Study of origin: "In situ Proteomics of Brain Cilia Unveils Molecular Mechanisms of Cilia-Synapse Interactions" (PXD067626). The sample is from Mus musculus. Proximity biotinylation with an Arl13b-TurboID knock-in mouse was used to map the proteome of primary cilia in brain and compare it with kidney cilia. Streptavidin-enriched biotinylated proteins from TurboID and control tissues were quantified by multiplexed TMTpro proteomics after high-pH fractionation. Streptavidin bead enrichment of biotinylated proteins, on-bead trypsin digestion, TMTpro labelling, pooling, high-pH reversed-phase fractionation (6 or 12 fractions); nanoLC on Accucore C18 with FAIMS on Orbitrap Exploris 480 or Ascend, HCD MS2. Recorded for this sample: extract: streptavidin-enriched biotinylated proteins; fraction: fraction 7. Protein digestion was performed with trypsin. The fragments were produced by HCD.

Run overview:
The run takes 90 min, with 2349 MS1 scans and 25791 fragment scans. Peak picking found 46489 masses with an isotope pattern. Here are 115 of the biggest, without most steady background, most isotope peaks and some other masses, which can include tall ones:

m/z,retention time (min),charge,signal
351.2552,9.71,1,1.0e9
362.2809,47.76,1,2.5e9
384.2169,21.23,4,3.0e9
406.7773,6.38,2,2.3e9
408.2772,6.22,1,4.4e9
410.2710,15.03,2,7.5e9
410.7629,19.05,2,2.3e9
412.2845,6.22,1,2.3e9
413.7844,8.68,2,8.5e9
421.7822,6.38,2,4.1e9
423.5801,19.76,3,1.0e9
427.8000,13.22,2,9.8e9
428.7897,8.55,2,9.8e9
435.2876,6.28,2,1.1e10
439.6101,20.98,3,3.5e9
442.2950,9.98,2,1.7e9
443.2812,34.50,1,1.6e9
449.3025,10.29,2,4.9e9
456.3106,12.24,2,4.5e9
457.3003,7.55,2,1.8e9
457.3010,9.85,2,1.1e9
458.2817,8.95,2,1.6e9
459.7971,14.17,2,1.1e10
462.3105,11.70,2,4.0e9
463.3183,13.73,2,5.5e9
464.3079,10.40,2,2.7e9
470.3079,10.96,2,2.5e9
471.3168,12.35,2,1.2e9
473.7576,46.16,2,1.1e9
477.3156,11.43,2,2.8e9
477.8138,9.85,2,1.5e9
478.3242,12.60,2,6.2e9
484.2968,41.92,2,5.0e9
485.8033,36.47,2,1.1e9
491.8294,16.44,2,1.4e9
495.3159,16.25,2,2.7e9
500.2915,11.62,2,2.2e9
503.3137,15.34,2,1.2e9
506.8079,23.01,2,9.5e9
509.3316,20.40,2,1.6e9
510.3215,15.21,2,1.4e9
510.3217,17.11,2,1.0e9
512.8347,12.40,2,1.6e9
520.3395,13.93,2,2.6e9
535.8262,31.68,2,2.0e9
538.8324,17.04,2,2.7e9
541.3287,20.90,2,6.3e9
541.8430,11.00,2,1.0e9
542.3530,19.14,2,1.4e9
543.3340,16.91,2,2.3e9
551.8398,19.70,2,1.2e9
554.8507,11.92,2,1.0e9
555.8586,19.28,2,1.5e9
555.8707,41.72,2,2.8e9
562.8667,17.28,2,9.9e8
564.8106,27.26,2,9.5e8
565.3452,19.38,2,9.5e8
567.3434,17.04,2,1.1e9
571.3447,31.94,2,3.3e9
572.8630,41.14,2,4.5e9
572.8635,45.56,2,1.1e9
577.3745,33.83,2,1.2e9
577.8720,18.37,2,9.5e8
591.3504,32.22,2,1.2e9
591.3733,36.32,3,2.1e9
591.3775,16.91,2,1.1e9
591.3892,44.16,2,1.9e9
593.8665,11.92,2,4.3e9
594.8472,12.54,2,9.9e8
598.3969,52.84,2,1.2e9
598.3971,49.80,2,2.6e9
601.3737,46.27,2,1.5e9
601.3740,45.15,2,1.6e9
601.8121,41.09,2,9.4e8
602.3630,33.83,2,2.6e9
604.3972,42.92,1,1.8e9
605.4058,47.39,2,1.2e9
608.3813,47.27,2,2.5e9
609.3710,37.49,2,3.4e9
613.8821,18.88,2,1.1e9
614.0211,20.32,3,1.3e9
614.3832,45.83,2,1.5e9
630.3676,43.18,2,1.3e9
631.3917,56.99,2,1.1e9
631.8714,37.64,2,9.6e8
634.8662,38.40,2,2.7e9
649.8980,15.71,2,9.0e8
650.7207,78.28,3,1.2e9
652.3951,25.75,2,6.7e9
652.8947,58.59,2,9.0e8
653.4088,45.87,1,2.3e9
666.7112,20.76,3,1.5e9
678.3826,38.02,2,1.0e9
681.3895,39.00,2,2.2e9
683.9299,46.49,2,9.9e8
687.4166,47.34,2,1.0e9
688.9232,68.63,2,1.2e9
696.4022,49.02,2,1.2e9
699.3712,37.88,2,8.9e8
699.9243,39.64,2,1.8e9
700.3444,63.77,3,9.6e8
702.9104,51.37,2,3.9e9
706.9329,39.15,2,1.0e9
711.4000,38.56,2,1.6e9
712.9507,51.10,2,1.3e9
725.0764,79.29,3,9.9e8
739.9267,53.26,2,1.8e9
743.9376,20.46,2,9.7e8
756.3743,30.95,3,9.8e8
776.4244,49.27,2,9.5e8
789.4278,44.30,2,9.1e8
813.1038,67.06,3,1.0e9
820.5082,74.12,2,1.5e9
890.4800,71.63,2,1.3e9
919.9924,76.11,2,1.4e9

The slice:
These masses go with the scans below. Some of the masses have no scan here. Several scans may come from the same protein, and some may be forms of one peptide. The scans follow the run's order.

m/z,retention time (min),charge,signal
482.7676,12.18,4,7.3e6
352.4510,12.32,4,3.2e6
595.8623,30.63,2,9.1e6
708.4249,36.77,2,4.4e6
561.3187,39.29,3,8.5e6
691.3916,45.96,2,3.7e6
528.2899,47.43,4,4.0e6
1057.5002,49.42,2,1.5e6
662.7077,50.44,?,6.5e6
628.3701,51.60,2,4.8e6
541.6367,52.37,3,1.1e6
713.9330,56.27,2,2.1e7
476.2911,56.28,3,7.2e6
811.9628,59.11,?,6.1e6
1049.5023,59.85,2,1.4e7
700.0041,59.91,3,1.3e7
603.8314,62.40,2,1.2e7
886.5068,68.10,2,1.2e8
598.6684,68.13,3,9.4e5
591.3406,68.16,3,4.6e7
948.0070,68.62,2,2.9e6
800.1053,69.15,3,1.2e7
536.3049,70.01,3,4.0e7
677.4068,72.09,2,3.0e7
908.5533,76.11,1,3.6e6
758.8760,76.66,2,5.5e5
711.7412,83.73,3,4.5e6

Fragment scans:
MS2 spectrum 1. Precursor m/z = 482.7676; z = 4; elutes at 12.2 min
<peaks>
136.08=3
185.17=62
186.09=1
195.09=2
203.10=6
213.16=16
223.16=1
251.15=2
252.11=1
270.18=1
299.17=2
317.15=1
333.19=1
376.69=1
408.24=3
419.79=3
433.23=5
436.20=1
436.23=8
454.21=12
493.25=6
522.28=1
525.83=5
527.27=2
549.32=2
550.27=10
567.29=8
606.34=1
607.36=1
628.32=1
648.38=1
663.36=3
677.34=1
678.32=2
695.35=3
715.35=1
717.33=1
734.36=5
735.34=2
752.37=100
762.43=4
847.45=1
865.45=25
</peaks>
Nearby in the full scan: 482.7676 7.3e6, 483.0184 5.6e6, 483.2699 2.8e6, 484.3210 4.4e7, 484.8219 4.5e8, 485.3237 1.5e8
Interpretation: [+304.2071]-TK[+304.2071]PDYSTGHSAR
ID confidence: 90%
What each peak is: 136.08 = immonium Y | 333.19 = y3 | 419.79 = b2++ | 525.83 = b4++ | 527.27 = y5 | 607.36 = b5++ | 628.32 = y6 | 715.35 = y7

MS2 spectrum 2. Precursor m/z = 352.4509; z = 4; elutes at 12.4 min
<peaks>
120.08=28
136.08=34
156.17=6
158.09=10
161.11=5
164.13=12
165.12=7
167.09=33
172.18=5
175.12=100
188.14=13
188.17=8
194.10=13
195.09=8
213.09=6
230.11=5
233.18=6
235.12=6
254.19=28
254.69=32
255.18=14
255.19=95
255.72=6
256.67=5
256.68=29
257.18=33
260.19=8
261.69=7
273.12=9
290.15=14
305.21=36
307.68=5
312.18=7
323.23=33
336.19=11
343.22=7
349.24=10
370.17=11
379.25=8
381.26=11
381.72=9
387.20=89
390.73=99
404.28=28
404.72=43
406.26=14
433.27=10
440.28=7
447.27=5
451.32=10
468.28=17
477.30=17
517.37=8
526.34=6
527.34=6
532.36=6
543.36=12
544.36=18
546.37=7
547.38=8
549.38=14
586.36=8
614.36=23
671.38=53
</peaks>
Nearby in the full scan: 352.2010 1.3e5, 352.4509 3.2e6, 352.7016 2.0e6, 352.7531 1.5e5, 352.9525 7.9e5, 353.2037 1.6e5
Interpretation: [+304.2071]-TAHGHLVPDR
ID confidence: 99%
What each peak is: 158.09 = y1-NH3 | 175.12 = y1 | 194.10 = y3++ | 273.12 = y2-NH3 | 290.15 = y2 | 305.21 = tag ion | 307.68 = b3++ | 336.19 = b4++ | 370.17 = y3-NH3 | 387.20 = y3 | 404.72 = b5++ | 406.26 = b1 | 477.30 = b2 | 586.36 = a3 | 614.36 = b3 | 671.38 = b4

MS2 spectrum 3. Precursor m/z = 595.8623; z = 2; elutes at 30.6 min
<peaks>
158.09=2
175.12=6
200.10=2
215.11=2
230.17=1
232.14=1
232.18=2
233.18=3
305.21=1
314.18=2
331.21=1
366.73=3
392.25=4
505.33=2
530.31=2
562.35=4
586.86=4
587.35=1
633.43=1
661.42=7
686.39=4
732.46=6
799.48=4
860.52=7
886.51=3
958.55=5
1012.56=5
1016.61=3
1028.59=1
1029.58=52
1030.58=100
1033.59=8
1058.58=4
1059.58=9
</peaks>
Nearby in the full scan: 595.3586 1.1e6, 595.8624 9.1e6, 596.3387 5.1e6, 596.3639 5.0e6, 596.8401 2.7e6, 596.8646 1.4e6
Interpretation: [+304.2071]-SLGVAQVGR
ID confidence: 99%
What each peak is: 158.09 = y1-NH3 | 175.12 = y1 | 215.11 = y2-NH3 | 232.14 = y2 | 305.21 = tag ion | 314.18 = y3-NH3 | 331.21 = y3 | 392.25 = b1 | 505.33 = b2 | 530.31 = y5 | 562.35 = b3 | 586.86 = prec-H2O++ | 587.35 = prec-NH3++ | 633.43 = a4 | 661.42 = b4 | 686.39 = y7 | 732.46 = b5 | 799.48 = y8 | 860.52 = b6 | 1016.61 = b8

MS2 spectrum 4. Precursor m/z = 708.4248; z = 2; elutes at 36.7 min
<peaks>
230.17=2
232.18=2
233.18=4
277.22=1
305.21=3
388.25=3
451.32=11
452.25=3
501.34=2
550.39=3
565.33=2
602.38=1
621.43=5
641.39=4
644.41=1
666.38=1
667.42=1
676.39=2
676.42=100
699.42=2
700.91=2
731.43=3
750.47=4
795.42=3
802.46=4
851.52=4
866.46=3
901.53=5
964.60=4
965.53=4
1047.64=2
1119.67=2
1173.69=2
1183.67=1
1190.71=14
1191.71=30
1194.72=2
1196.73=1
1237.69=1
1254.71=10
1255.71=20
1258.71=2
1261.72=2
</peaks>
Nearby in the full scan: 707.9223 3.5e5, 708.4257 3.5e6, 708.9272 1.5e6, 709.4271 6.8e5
Interpretation: [+304.2071]-M[+15.9949]LTEAVK[+304.2071]
ID confidence: 99%
What each peak is: 305.21 = tag ion | 451.32 = y1 | 452.25 = b1 | 501.34 = b2-CH4SO | 550.39 = y2 | 565.33 = b2 | 602.38 = b3-CH4SO | 621.43 = y3 | 666.38 = b3 | 676.42 = prec-CH4SO++ | 699.42 = prec-H2O++ | 731.43 = b4-CH4SO | 750.47 = y4 | 795.42 = b4 | 802.46 = b5-CH4SO | 851.52 = y5 | 866.46 = b5 | 901.53 = b6-CH4SO | 964.60 = y6 | 965.53 = b6

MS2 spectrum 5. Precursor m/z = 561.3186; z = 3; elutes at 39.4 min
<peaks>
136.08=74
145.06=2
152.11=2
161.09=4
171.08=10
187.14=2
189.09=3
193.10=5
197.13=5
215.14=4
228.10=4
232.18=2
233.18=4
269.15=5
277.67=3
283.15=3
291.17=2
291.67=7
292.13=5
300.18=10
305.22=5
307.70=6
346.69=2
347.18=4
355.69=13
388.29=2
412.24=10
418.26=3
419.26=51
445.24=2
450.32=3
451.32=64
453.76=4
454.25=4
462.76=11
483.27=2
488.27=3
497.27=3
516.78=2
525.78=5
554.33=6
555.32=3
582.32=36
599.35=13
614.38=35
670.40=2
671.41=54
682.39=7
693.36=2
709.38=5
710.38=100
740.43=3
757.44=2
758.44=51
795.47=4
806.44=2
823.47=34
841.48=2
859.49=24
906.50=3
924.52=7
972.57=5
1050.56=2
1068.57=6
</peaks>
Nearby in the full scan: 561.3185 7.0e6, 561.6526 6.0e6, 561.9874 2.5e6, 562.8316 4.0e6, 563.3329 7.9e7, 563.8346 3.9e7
Interpretation: [+304.2071]-NYQLTSGYK[+304.2071]
ID confidence: 99%
What each peak is: 136.08 = immonium Y | 145.06 = int(SG) | 161.09 = int(TS-CO) | 171.08 = int(TS-H2O) | 187.14 = int(LT-CO) | 189.09 = int(TS) | 197.13 = int(LT-H2O) | 215.14 = int(LT) | 292.13 = int(YQ) | 305.22 = tag ion | 307.70 = y2++ | 419.26 = b1 | 451.32 = y1 | 554.33 = a2 | 555.32 = prec-H2O+++ | 582.32 = b2 | 614.38 = y2 | 671.41 = y3 | 682.39 = a3 | 693.36 = b3-NH3 | 710.38 = b3 | 740.43 = y4-H2O | 758.44 = y4 | 795.47 = a4 | 806.44 = b4-NH3 | 823.47 = b4 | 841.48 = y5-H2O | 859.49 = y5 | 906.50 = b5-H2O | 924.52 = b5 | 972.57 = y6 | 1050.56 = b7-H2O | 1068.57 = b7

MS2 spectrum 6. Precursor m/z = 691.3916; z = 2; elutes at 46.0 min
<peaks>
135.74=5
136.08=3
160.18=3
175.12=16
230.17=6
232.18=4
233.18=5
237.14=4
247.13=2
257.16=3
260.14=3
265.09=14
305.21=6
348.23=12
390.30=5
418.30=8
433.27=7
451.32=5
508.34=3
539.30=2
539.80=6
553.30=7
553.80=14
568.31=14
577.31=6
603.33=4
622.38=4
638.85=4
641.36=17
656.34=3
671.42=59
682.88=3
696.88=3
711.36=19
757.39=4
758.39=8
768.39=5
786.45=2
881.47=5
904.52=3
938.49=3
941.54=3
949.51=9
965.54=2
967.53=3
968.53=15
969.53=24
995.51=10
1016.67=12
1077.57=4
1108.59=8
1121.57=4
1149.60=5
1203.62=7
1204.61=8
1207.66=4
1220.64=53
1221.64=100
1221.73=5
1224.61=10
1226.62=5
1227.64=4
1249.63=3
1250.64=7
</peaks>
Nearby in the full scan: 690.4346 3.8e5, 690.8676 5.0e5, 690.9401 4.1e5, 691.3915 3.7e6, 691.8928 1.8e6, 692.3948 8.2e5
Interpretation: [+304.2071]-QYDGIGGLVR
ID confidence: 99%
What each peak is: 136.08 = immonium Y | 175.12 = y1 | 257.16 = y2-NH3 | 305.21 = tag ion | 433.27 = b1 | 671.42 = y7 | 682.88 = prec-NH3++ | 711.36 = b3 | 768.39 = b4 | 786.45 = y8 | 881.47 = b5 | 938.49 = b6 | 949.51 = y9 | 995.51 = b7 | 1108.59 = b8 | 1207.66 = b9

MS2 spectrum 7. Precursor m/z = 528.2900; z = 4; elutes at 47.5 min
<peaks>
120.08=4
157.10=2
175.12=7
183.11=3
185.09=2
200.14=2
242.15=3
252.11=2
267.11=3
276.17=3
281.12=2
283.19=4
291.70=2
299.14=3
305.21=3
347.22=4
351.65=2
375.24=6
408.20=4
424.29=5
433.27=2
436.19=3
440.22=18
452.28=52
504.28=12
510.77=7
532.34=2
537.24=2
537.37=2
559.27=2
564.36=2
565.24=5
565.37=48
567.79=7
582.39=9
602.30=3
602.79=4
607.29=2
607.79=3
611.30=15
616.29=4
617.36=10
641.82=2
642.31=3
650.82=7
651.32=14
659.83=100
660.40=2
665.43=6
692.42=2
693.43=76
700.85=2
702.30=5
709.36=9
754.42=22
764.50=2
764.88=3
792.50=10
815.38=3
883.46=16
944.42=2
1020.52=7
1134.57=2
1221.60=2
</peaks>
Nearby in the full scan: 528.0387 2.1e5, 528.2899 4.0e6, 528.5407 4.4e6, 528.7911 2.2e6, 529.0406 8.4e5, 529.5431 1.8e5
Interpretation: [+304.2071]-FLQVPSNHEHIEVTR
ID confidence: 99%
What each peak is: 120.08 = immonium F | 157.10 = int(PS-CO) | 175.12 = y1 | 185.09 = int(PS) | 242.15 = int(LQ) | 252.11 = int(NH) | 267.11 = int(HE) | 276.17 = y2 | 281.12 = int(PSN-H2O) | 299.14 = int(PSN) | 305.21 = tag ion | 375.24 = y3 | 424.29 = a1 | 436.19 = int(PSNH) | 440.22 = y11+++ | 452.28 = b1 | 504.28 = y4 | 510.77 = y8++ | 537.37 = a2 | 559.27 = y9-NH3++ | 565.24 = int(PSNHE) | 565.37 = b2 | 567.79 = y9++ | 602.30 = y10-H2O++ | 602.79 = y10-NH3++ | 611.30 = y10++ | 617.36 = y5 | 650.82 = y11-H2O++ | 651.32 = y11-NH3++ | 659.83 = y11++ | 665.43 = a3 | 693.43 = b3 | 700.85 = y12-NH3++ | 702.30 = int(PSNHEH) | 709.36 = y12++ | 754.42 = y6 | 764.50 = a4 | 764.88 = y13-NH3++ | 792.50 = b4 | 883.46 = y7 | 1020.52 = y8 | 1134.57 = y9 | 1221.60 = y10

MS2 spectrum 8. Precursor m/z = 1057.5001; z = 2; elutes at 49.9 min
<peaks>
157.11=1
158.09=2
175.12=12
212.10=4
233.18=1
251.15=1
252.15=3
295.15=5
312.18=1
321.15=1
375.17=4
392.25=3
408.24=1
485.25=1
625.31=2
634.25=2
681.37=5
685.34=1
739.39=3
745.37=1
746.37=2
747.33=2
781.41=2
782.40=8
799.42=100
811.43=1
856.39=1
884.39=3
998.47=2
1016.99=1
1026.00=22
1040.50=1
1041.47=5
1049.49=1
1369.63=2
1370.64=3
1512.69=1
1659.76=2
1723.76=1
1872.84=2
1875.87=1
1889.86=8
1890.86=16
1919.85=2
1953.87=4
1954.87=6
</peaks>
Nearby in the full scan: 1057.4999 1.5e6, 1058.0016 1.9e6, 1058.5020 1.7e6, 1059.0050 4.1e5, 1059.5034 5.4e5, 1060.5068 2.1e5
Interpretation: [+304.2071]-SFGSQNNNTDIM[+15.9949]FYR
ID confidence: 85%
What each peak is: 157.11 = y1-H2O | 158.09 = y1-NH3 | 175.12 = y1 | 321.15 = y2-NH3 | 392.25 = b1 | 485.25 = y3 | 681.37 = y5-CH4SO | 745.37 = y5 | 811.43 = b5 | 1369.63 = b10 | 1370.64 = b10 isotope

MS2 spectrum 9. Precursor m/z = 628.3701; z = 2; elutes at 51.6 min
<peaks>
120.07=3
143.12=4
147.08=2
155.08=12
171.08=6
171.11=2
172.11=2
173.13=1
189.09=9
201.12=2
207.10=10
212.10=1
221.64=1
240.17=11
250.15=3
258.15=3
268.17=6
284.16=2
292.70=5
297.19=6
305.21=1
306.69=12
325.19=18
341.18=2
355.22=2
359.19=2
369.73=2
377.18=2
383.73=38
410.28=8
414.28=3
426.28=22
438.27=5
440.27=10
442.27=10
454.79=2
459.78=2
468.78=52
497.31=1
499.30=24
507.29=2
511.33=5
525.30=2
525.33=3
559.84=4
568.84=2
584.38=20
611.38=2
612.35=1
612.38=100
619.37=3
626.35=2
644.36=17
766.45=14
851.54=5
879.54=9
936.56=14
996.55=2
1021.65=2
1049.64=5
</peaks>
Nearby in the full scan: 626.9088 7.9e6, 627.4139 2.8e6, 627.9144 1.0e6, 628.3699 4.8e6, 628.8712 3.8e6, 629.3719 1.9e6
Interpretation: [+304.2071]-HGLPGIGLST
ID confidence: 99%
What each peak is: 120.07 = y1 | 143.12 = int(GL-CO) | 155.08 = int(PG) | 171.11 = int(GL) | 173.13 = int(LS-CO) | 189.09 = y2-H2O | 201.12 = int(LS) | 207.10 = y2 | 258.15 = int(GLS) | 268.17 = int(GLP) | 305.21 = tag ion | 325.19 = int(GLPG) | 359.19 = y4-H2O | 383.73 = b5++ | 414.28 = a1 | 438.27 = int(PGIGL) | 440.27 = b6++ | 442.27 = b1 | 459.78 = b7-H2O++ | 468.78 = b7++ | 499.30 = b2 | 525.30 = int(PGIGLS) | 525.33 = b8++ | 559.84 = b9-H2O++ | 568.84 = b9++ | 584.38 = a3 | 612.38 = b3 | 619.37 = prec-H2O++ | 626.35 = y7-H2O | 644.36 = y7 | 766.45 = b5 | 851.54 = a6 | 879.54 = b6 | 936.56 = b7 | 1021.65 = a8 | 1049.64 = b8

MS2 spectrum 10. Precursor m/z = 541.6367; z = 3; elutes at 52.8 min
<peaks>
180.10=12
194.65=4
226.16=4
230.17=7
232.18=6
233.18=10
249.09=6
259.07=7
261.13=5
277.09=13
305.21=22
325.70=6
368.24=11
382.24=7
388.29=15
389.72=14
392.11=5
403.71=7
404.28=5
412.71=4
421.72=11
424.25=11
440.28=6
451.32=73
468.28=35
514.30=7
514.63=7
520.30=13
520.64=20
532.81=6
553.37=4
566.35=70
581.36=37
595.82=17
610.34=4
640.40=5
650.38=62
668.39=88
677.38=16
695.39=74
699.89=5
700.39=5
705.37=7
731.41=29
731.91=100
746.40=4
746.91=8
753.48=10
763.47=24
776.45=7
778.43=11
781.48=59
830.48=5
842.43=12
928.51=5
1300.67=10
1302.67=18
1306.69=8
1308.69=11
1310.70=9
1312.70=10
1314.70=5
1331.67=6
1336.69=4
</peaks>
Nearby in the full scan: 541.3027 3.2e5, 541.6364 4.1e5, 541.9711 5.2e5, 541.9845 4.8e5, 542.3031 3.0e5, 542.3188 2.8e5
Interpretation: [+304.2071]-YLSLM[+15.9949]EDK[+304.2071]
ID confidence: 99%
What each peak is: 226.16 = y1++ | 249.09 = int(M[+15.9949]E-CO) | 259.07 = int(M[+15.9949]E-H2O) | 261.13 = int(LM[+15.9949]) | 277.09 = int(M[+15.9949]E) | 305.21 = tag ion | 389.72 = y4-CH4SO++ | 392.11 = int(M[+15.9949]ED) | 412.71 = y4-H2O++ | 421.72 = y4++ | 440.28 = a1 | 451.32 = y1 | 468.28 = b1 | 520.30 = prec-CH4SO+++ | 520.64 = prec-CH4SO+++ isotope | 553.37 = a2 | 566.35 = y2 | 581.36 = b2 | 640.40 = a3 | 650.38 = b3-H2O | 668.39 = b3 | 677.38 = y3-H2O | 695.39 = y3 | 753.48 = a4 | 763.47 = b4-H2O | 778.43 = y4-CH4SO | 781.48 = b4 | 842.43 = y4 | 928.51 = b5

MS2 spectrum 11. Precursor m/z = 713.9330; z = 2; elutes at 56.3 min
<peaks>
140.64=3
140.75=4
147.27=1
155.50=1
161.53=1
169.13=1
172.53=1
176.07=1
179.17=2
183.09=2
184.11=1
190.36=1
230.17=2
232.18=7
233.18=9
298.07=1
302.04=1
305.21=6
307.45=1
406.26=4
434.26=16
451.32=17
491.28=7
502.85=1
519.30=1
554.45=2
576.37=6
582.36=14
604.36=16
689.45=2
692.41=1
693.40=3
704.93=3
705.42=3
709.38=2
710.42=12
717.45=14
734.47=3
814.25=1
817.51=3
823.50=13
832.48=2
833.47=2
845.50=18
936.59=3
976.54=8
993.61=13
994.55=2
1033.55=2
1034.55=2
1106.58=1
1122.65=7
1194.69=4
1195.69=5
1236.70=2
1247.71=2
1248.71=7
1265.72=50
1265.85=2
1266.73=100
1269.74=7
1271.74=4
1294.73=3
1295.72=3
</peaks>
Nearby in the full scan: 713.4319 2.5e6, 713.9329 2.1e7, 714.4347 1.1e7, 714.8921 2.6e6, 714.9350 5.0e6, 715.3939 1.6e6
Interpretation: [+304.2071]-EGLLQMK[+304.2071]
ID confidence: 99%
What each peak is: 305.21 = tag ion | 406.26 = a1 | 434.26 = b1 | 451.32 = y1 | 491.28 = b2 | 576.37 = a3 | 582.36 = y2 | 604.36 = b3 | 689.45 = a4 | 692.41 = y3-H2O | 693.40 = y3-NH3 | 704.93 = prec-H2O++ | 705.42 = prec-NH3++ | 710.42 = y3 | 717.45 = b4 | 817.51 = a5 | 823.50 = y4 | 845.50 = b5 | 936.59 = y5 | 976.54 = b6 | 993.61 = y6

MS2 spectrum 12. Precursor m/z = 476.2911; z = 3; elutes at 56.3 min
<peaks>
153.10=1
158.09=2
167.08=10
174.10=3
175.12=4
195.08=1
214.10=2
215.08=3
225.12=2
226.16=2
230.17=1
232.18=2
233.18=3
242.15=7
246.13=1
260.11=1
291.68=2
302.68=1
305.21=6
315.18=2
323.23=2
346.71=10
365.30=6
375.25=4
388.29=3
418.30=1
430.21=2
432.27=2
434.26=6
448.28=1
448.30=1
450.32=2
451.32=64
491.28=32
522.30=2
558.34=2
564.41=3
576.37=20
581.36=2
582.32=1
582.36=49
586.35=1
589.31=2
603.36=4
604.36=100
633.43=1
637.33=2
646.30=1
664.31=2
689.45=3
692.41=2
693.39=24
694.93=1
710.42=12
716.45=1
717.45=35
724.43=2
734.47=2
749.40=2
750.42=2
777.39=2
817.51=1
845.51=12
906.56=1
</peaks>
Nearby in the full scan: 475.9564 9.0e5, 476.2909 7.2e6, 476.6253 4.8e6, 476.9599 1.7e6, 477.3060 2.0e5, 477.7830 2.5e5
Same neutral mass as scan 11, in a different charge state and at about the same time. Recurring here: scan 11's b1, b2, b3, b4, b5, y1, y2 and y3.
Interpretation: [+304.2071]-EGLLQMK[+304.2071]
ID confidence: 95%
What each peak is: 226.16 = y1++ | 242.15 = int(LQ) | 260.11 = int(QM) | 291.68 = y2++ | 305.21 = tag ion | 434.26 = b1 | 451.32 = y1 | 491.28 = b2 | 576.37 = a3 | 582.36 = y2 | 586.35 = b3-H2O | 604.36 = b3 | 689.45 = a4 | 692.41 = y3-H2O | 693.39 = y3-NH3 | 710.42 = y3 | 717.45 = b4 | 817.51 = a5 | 845.51 = b5

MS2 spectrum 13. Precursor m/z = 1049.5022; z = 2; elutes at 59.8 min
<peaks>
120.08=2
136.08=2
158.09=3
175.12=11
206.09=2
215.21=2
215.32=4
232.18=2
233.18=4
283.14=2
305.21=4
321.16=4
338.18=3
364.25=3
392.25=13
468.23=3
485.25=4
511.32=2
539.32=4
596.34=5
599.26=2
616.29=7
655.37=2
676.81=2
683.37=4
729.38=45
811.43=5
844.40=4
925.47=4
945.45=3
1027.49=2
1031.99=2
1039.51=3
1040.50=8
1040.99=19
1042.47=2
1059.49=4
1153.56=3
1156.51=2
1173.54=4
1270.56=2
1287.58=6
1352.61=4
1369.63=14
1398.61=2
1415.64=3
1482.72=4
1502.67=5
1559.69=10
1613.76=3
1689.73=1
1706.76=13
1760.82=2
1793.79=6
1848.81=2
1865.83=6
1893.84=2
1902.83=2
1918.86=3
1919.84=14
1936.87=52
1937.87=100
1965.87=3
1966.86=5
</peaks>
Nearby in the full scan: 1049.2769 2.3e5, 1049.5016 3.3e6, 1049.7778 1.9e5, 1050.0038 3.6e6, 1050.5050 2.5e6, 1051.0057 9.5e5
Compared with scan 8, this peptide measures about 16.00 Da lighter. Shared peaks include scan 8's b1, b5, b10, y1 and y3. Shifted by that mass: that scan's y5 to 729.38.
Interpretation: [+304.2071]-SFGSQNNNTDIMFYR
ID confidence: 99%
What each peak is: 120.08 = immonium F | 136.08 = immonium Y | 158.09 = y1-NH3 | 175.12 = y1 | 305.21 = tag ion | 321.16 = y2-NH3 | 338.18 = y2 | 364.25 = a1 | 392.25 = b1 | 468.23 = y3-NH3 | 485.25 = y3 | 511.32 = a2 | 539.32 = b2 | 596.34 = b3 | 599.26 = y4-NH3 | 616.29 = y4 | 655.37 = a4 | 683.37 = b4 | 729.38 = y5 | 811.43 = b5 | 844.40 = y6 | 925.47 = b6 | 945.45 = y7 | 1039.51 = b7 | 1040.50 = prec-H2O++ | 1040.99 = prec-NH3++ | 1042.47 = y8-NH3 | 1059.49 = y8 | 1153.56 = b8 | 1156.51 = y9-NH3 | 1173.54 = y9 | 1270.56 = y10-NH3 | 1287.58 = y10 | 1352.61 = b10-NH3 | 1369.63 = b10 | 1398.61 = y11-NH3 | 1415.64 = y11 | 1482.72 = b11 | 1502.67 = y12 | 1559.69 = y13 | 1613.76 = b12 | 1689.73 = y14-NH3 | 1706.76 = y14 | 1760.82 = b13

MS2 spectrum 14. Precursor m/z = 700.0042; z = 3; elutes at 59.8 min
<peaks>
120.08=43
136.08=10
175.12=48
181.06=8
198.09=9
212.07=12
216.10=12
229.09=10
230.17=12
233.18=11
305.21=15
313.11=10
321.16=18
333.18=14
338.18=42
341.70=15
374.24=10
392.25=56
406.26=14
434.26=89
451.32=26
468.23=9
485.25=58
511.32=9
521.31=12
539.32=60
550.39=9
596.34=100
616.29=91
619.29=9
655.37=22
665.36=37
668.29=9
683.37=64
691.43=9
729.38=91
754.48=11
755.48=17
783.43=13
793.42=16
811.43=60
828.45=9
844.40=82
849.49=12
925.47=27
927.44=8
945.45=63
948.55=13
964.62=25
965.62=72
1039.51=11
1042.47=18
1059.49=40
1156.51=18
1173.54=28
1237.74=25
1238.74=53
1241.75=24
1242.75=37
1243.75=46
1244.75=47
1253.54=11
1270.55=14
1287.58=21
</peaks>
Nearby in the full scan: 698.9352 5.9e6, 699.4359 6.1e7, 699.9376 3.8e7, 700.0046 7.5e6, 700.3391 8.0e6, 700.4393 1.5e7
Same neutral mass as scan 13, in a different charge state and at about the same time. The peaks in common include that scan's y3, y4, y5, y6, y7, y8, y9 and y10.
Interpretation: [+304.2071]-SFGSQNNNTDIMFYR
ID confidence: 99%
What each peak is: 120.08 = immonium F | 136.08 = immonium Y | 175.12 = y1 | 198.09 = int(SQ-H2O) | 216.10 = int(SQ) | 229.09 = int(NN) | 305.21 = tag ion | 321.16 = y2-NH3 | 338.18 = y2 | 392.25 = b1 | 468.23 = y3-NH3 | 485.25 = y3 | 511.32 = a2 | 521.31 = b2-H2O | 539.32 = b2 | 596.34 = b3 | 616.29 = y4 | 655.37 = a4 | 665.36 = b4-H2O | 683.37 = b4 | 729.38 = y5 | 783.43 = a5 | 793.42 = b5-H2O | 811.43 = b5 | 844.40 = y6 | 925.47 = b6 | 927.44 = y7-H2O | 945.45 = y7 | 1039.51 = b7 | 1042.47 = y8-NH3 | 1059.49 = y8 | 1156.51 = y9-NH3 | 1173.54 = y9 | 1270.55 = y10-NH3 | 1287.58 = y10

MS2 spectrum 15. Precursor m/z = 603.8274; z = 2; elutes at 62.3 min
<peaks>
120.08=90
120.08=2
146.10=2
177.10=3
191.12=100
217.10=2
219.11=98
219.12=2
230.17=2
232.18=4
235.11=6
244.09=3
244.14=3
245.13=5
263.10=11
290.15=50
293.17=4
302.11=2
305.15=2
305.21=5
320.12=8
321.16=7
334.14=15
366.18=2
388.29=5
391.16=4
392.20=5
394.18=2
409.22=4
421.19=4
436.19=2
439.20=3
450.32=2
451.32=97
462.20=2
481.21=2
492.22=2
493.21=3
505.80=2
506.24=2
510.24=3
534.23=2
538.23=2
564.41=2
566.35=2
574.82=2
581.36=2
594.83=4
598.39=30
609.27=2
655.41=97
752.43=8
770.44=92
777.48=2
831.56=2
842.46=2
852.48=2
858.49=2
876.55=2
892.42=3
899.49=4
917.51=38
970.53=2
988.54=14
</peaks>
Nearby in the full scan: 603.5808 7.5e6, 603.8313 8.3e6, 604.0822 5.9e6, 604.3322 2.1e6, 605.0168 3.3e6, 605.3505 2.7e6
Interpretation: AFAFDGFK[+304.2071]
ID confidence: 99%
What each peak is: 120.08 = immonium F | 191.12 = a2 | 219.11 = b2 | 235.11 = int(FD-CO) | 263.10 = int(FD) | 290.15 = b3 | 305.21 = tag ion | 320.12 = int(FDG) | 334.14 = int(AFD) | 366.18 = int(FAF) | 391.16 = int(AFDG) | 451.32 = y1 | 481.21 = int(FAFD) | 534.23 = b5-H2O | 581.36 = y2-NH3 | 598.39 = y2 | 609.27 = b6 | 655.41 = y3 | 752.43 = y4-H2O | 770.44 = y4 | 899.49 = y5-H2O | 917.51 = y5 | 970.53 = y6-H2O | 988.54 = y6

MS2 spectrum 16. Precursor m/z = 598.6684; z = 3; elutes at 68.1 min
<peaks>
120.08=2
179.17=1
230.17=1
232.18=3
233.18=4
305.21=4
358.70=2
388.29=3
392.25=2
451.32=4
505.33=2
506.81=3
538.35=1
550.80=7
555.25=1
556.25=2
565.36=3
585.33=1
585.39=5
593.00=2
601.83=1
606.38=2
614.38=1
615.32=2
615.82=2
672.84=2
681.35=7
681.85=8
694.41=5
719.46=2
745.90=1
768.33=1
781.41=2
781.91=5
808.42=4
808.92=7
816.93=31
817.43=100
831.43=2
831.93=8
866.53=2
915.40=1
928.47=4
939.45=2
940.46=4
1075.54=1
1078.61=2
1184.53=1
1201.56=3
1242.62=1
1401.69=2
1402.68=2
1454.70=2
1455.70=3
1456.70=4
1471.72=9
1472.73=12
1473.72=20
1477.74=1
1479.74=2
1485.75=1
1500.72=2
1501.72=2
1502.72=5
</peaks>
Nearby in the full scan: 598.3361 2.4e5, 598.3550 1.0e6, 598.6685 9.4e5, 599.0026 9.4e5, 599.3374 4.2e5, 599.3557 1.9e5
Interpretation: [+304.2071]-SITLFPDENK[+304.2071] plus a sodium ion in place of a proton (+21.982 Da), site not determined
ID confidence: 40%
What each peak is: 120.08 = immonium F | 305.21 = tag ion | 358.70 = y3++ | 392.25 = b1 | 451.32 = y1 | 505.33 = b2 | 565.36 = y2 | 593.00 = prec-NH3+++ | 606.38 = b3 | 719.46 = b4 | 866.53 = b5 | 928.47 = y5 | 1075.54 = y6 | 1078.61 = b7

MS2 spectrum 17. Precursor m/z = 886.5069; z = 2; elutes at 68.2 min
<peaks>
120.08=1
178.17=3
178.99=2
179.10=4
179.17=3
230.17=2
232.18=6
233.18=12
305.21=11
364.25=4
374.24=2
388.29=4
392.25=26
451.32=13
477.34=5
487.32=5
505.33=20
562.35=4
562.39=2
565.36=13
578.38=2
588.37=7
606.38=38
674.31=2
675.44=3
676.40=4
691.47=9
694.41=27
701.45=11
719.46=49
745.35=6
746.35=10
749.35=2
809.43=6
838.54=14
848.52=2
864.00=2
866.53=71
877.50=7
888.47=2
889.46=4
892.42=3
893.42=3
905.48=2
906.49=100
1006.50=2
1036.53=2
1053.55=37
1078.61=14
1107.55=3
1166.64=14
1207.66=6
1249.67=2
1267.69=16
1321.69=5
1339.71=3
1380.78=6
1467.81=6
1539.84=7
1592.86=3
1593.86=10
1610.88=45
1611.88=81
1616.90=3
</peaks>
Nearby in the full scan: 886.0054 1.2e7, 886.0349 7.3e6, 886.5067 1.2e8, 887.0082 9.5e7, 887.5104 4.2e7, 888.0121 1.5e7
Interpretation: [+304.2071]-SITLFPDENK[+304.2071]
ID confidence: 99%
What each peak is: 120.08 = immonium F | 305.21 = tag ion | 364.25 = a1 | 392.25 = b1 | 451.32 = y1 | 477.34 = a2 | 487.32 = b2-H2O | 505.33 = b2 | 565.36 = y2 | 578.38 = a3 | 588.37 = b3-H2O | 606.38 = b3 | 676.40 = y3-H2O | 691.47 = a4 | 694.41 = y3 | 701.45 = b4-H2O | 719.46 = b4 | 809.43 = y4 | 838.54 = a5 | 848.52 = b5-H2O | 866.53 = b5 | 877.50 = prec-H2O++ | 888.47 = y5-H2O | 889.46 = y5-NH3 | 906.49 = y5 | 1036.53 = y6-NH3 | 1053.55 = y6 | 1078.61 = b7 | 1166.64 = y7 | 1207.66 = b8 | 1249.67 = y8-H2O | 1267.69 = y8 | 1321.69 = b9 | 1380.78 = y9

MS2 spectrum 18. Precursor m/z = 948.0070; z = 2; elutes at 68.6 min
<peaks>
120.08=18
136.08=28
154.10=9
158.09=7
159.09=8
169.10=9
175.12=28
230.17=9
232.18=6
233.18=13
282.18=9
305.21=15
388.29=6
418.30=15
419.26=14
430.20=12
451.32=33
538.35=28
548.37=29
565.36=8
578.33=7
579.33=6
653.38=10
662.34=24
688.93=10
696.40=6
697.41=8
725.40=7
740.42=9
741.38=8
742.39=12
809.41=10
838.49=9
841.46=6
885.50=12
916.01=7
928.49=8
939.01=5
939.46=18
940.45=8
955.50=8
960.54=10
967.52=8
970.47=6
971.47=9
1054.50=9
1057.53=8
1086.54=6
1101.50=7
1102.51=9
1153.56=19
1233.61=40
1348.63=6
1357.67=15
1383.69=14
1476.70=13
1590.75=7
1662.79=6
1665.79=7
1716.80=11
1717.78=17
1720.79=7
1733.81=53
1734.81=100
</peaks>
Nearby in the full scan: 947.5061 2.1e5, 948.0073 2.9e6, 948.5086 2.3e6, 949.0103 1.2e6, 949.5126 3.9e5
Interpretation: [+304.2071]-LC[+57.0215]FLESTSN[+0.9840]SK[+304.2071]
ID confidence: 99%
What each peak is: 120.08 = immonium F | 305.21 = tag ion | 418.30 = b1 | 451.32 = y1 | 538.35 = y2 | 578.33 = b2 | 653.38 = y3 | 697.41 = a3 | 725.40 = b3 | 740.42 = y4 | 838.49 = b4 | 841.46 = y5 | 928.49 = y6 | 967.52 = b5 | 1057.53 = y7 | 1357.67 = b9

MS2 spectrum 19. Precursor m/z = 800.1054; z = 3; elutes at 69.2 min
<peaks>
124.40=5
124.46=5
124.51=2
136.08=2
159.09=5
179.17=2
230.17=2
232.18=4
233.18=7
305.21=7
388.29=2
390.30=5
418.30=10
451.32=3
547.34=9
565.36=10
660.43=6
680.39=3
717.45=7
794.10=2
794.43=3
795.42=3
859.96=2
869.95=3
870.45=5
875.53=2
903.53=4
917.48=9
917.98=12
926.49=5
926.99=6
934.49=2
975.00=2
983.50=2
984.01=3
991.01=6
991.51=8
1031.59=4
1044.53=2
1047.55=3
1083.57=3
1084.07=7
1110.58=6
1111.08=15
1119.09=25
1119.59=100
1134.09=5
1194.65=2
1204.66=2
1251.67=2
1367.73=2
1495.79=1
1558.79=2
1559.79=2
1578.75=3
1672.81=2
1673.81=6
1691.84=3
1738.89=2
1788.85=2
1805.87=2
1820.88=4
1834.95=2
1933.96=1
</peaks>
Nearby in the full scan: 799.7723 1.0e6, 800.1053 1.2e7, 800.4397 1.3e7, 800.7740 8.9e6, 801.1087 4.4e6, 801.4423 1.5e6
Interpretation: [+304.2071]-IELGWQYGPVRDDNK[+304.2071]
ID confidence: 99%
What each peak is: 136.08 = immonium Y | 159.09 = immonium W | 305.21 = tag ion | 390.30 = a1 | 418.30 = b1 | 451.32 = y1 | 547.34 = b2 | 565.36 = y2 | 660.43 = b3 | 680.39 = y3 | 717.45 = b4 | 794.10 = prec-H2O+++ | 794.43 = prec-NH3+++ | 795.42 = y4 | 859.96 = b12++ | 869.95 = y12++ | 870.45 = y12++ isotope | 875.53 = a5 | 903.53 = b5 | 917.48 = b13++ | 917.98 = y13-NH3++ | 926.49 = y13++ | 926.99 = y13++ isotope | 934.49 = y5-NH3 | 991.01 = y14++ | 991.51 = y14++ isotope | 1031.59 = b6 | 1194.65 = b7 | 1204.66 = y8 | 1251.67 = b8 | 1367.73 = y9 | 1495.79 = y10 | 1738.89 = y12 | 1834.95 = y13-NH3

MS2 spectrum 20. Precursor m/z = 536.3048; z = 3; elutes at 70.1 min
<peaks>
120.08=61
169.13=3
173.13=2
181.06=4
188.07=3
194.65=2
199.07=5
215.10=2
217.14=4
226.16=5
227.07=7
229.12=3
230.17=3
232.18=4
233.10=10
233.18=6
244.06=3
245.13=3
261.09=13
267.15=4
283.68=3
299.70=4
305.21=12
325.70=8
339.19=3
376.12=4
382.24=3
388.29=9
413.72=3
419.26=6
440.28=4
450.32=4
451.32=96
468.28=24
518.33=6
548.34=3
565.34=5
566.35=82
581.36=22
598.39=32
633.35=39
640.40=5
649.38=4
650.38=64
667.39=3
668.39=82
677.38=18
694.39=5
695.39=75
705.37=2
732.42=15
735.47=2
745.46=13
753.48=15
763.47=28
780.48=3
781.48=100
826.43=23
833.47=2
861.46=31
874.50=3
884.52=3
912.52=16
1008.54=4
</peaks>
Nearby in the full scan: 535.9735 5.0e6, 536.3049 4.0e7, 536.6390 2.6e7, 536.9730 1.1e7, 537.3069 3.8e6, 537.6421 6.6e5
Relative to scan 10, this peptide measures about 16.00 Da lighter. The peaks in common include scan 10's b1, b2, b3, b4, y1, y1++, y2 and y3. Shifted by that mass, divided by the ion's charge: that scan's b5 to 912.52, y4 to 826.43, y4++ to 413.72.
Interpretation: [+304.2071]-YLSLMEDK[+304.2071]
ID confidence: 99%
What each peak is: 217.14 = int(LM-CO) | 226.16 = y1++ | 233.10 = int(ME-CO) | 245.13 = int(LM) | 261.09 = int(ME) | 283.68 = y2++ | 305.21 = tag ion | 339.19 = y3-H2O++ | 376.12 = int(MED) | 413.72 = y4++ | 440.28 = a1 | 451.32 = y1 | 468.28 = b1 | 548.34 = y2-H2O | 566.35 = y2 | 581.36 = b2 | 640.40 = a3 | 650.38 = b3-H2O | 668.39 = b3 | 677.38 = y3-H2O | 695.39 = y3 | 753.48 = a4 | 763.47 = b4-H2O | 781.48 = b4 | 826.43 = y4 | 884.52 = a5 | 912.52 = b5 | 1008.54 = y6-H2O

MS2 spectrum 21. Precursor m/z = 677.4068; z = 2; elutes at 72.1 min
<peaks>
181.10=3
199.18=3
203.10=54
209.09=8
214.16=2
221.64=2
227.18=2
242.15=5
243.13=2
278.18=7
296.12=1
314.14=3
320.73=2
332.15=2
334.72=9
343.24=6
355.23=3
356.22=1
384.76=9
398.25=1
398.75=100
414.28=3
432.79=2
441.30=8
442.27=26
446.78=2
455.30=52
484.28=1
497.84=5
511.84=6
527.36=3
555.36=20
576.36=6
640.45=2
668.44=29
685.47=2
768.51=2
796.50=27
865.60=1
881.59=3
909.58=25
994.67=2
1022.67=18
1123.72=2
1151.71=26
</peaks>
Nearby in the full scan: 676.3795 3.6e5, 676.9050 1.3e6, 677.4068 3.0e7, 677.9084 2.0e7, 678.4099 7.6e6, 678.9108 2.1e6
Interpretation: [+304.2071]-HILQLIEPS
ID confidence: 99%
What each peak is: 199.18 = int(IL-CO) | 203.10 = y2 | 214.16 = int(LQ-CO) | 227.18 = int(IL) | 242.15 = int(LQ) | 243.13 = int(IE) | 314.14 = y3-H2O | 332.15 = y3 | 355.23 = int(ILQ) | 356.22 = int(LIE) | 398.75 = b4++ | 414.28 = a1 | 442.27 = b1 | 446.78 = b5-NH3++ | 455.30 = b5++ | 484.28 = int(QLIE) | 511.84 = b6++ | 527.36 = a2 | 555.36 = b2 | 576.36 = b7++ | 640.45 = a3 | 668.44 = b3 | 768.51 = a4 | 796.50 = b4 | 881.59 = a5 | 909.58 = b5 | 994.67 = a6 | 1022.67 = b6 | 1123.72 = a7 | 1151.71 = b7

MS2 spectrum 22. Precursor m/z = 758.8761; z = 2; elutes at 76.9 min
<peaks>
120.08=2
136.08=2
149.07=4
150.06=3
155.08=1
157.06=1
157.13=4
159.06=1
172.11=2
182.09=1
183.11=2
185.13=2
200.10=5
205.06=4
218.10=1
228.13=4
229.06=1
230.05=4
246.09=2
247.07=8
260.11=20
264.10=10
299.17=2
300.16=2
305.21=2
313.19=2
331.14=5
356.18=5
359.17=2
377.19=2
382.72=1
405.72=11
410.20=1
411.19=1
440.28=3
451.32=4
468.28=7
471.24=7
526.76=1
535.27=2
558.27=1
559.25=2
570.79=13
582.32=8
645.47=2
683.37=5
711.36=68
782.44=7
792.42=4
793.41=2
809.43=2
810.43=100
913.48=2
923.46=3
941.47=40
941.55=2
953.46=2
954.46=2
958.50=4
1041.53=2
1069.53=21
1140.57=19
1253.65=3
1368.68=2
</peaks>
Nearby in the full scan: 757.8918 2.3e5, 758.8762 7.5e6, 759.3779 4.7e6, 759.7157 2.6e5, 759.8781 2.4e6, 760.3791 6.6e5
Interpretation: [+304.2071]-YNEVMQALNM
ID confidence: 99%
What each peak is: 136.08 = immonium Y | 150.06 = y1 | 157.13 = int(AL-CO) | 172.11 = int(QA-CO) | 185.13 = int(AL) | 200.10 = int(QA) | 228.13 = int(LN) | 246.09 = y2-H2O | 247.07 = y2-NH3 | 260.11 = int(MQ) | 264.10 = y2 | 299.17 = int(ALN) | 305.21 = tag ion | 313.19 = int(QAL) | 331.14 = int(MQA) | 359.17 = y3-H2O | 377.19 = y3 | 440.28 = a1 | 468.28 = b1 | 559.25 = y5-NH3 | 582.32 = b2 | 683.37 = a3 | 711.36 = b3 | 782.44 = a4 | 792.42 = b4-H2O | 793.41 = b4-NH3 | 810.43 = b4 | 913.48 = a5 | 923.46 = b5-H2O | 941.47 = b5 | 1041.53 = a6 | 1069.53 = b6 | 1140.57 = b7 | 1253.65 = b8

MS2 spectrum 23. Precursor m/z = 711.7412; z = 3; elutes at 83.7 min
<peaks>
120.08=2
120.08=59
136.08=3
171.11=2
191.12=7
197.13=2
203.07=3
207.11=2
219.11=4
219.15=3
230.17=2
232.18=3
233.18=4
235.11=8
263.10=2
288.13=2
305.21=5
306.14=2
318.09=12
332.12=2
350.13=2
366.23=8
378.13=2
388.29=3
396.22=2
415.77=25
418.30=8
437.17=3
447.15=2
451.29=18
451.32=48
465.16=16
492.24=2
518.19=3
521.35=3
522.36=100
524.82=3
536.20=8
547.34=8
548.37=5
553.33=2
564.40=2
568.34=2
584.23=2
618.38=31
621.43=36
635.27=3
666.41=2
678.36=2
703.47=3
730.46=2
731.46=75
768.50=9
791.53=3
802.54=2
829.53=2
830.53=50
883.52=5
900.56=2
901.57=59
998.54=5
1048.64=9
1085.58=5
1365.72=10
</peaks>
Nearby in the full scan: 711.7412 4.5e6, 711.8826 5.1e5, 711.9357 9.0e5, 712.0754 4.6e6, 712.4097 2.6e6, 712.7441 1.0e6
Interpretation: [+304.2071]-IEAIVAFSDDFVAK[+304.2071]
ID confidence: 99%
What each peak is: 120.08 = immonium F | 171.11 = int(VA) | 191.12 = int(AF-CO) | 203.07 = int(SD) | 207.11 = int(FS-CO) | 219.11 = int(AF) | 235.11 = int(FS) | 263.10 = int(DF) | 288.13 = int(AFS-H2O) | 305.21 = tag ion | 306.14 = int(AFS) | 318.09 = int(SDD) | 332.12 = int(FSD-H2O) | 350.13 = int(FSD) | 378.13 = int(DDF) | 418.30 = b1 | 451.32 = y1 | 465.16 = int(FSDD) | 522.36 = y2 | 547.34 = b2 | 618.38 = b3 | 621.43 = y3 | 703.47 = a4 | 731.46 = b4 | 768.50 = y4 | 802.54 = a5 | 830.53 = b5 | 883.52 = y5 | 901.57 = b6 | 998.54 = y6 | 1048.64 = b7 | 1085.58 = y7 | 1365.72 = b10

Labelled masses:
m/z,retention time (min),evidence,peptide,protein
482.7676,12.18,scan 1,[+304.2071]-TK[+304.2071]PDYSTGHSAR,Ryr2
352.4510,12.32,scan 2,[+304.2071]-TAHGHLVPDR,Ryr2
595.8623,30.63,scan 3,[+304.2071]-SLGVAQVGR,Ryr2
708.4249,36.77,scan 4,[+304.2071]-M[+15.9949]LTEAVK[+304.2071],Ryr2
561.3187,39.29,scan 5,[+304.2071]-NYQLTSGYK[+304.2071],Ryr2
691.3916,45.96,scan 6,[+304.2071]-QYDGIGGLVR,Ryr2
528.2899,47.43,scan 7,[+304.2071]-FLQVPSNHEHIEVTR,Ryr2
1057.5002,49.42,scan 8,[+304.2071]-SFGSQNNNTDIM[+15.9949]FYR,Ryr2
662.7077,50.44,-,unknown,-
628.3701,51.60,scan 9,[+304.2071]-HGLPGIGLST,Ryr2
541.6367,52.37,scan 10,[+304.2071]-YLSLM[+15.9949]EDK[+304.2071],Ryr2
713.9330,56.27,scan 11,[+304.2071]-EGLLQMK[+304.2071],Ryr2 (or a close relative)
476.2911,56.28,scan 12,[+304.2071]-EGLLQMK[+304.2071],Ryr2 (or a close relative)
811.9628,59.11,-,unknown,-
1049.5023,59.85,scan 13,[+304.2071]-SFGSQNNNTDIMFYR,Ryr2
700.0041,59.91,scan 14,[+304.2071]-SFGSQNNNTDIMFYR,Ryr2
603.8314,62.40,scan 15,AFAFDGFK[+304.2071],Ryr2
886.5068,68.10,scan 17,[+304.2071]-SITLFPDENK[+304.2071],Ryr2
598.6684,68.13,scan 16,[+304.2071]-SITLFPDENK[+304.2071] with a sodium ion in place of a proton (+21.982 Da); the site is not settled (only a guess),"Ryr2, if the peptide is right"
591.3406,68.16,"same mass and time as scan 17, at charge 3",[+304.2071]-SITLFPDENK[+304.2071],Ryr2
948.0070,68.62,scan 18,[+304.2071]-LC[+57.0215]FLESTSN[+0.9840]SK[+304.2071],Ryr2
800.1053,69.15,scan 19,[+304.2071]-IELGWQYGPVRDDNK[+304.2071],Ryr2
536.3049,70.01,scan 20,[+304.2071]-YLSLMEDK[+304.2071],Ryr2
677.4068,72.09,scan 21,[+304.2071]-HILQLIEPS,Ryr2
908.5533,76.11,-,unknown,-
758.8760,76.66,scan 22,[+304.2071]-YNEVMQALNM,Ryr2
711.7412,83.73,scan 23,[+304.2071]-IEAIVAFSDDFVAK[+304.2071],Ryr2

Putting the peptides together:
- Scans 1, 2, 3, 4, 5, 6, 7, 8, 9, 10, 11, 12, 13, 14, 15, 17, 18, 19, 20, 21, 22 and 23: 18 peptides of Ryanodine receptor 2 (Ryr2, E9Q401). These scans cover residues 46-56, 305-312, 898-912, 969-977, 1134-1141, 1206-1214, 1258-1272, 1289-1303, 1349-1358, 1393-1404, 1736-1745, 1747-1756, 1795-1801, 1842-1850, 1890-1896, 1921-1934, 1943-1952 and 2090-2099 of its 4966 residues. 1 of the peptides could also come from a close relative. Scan 16 may belong here too.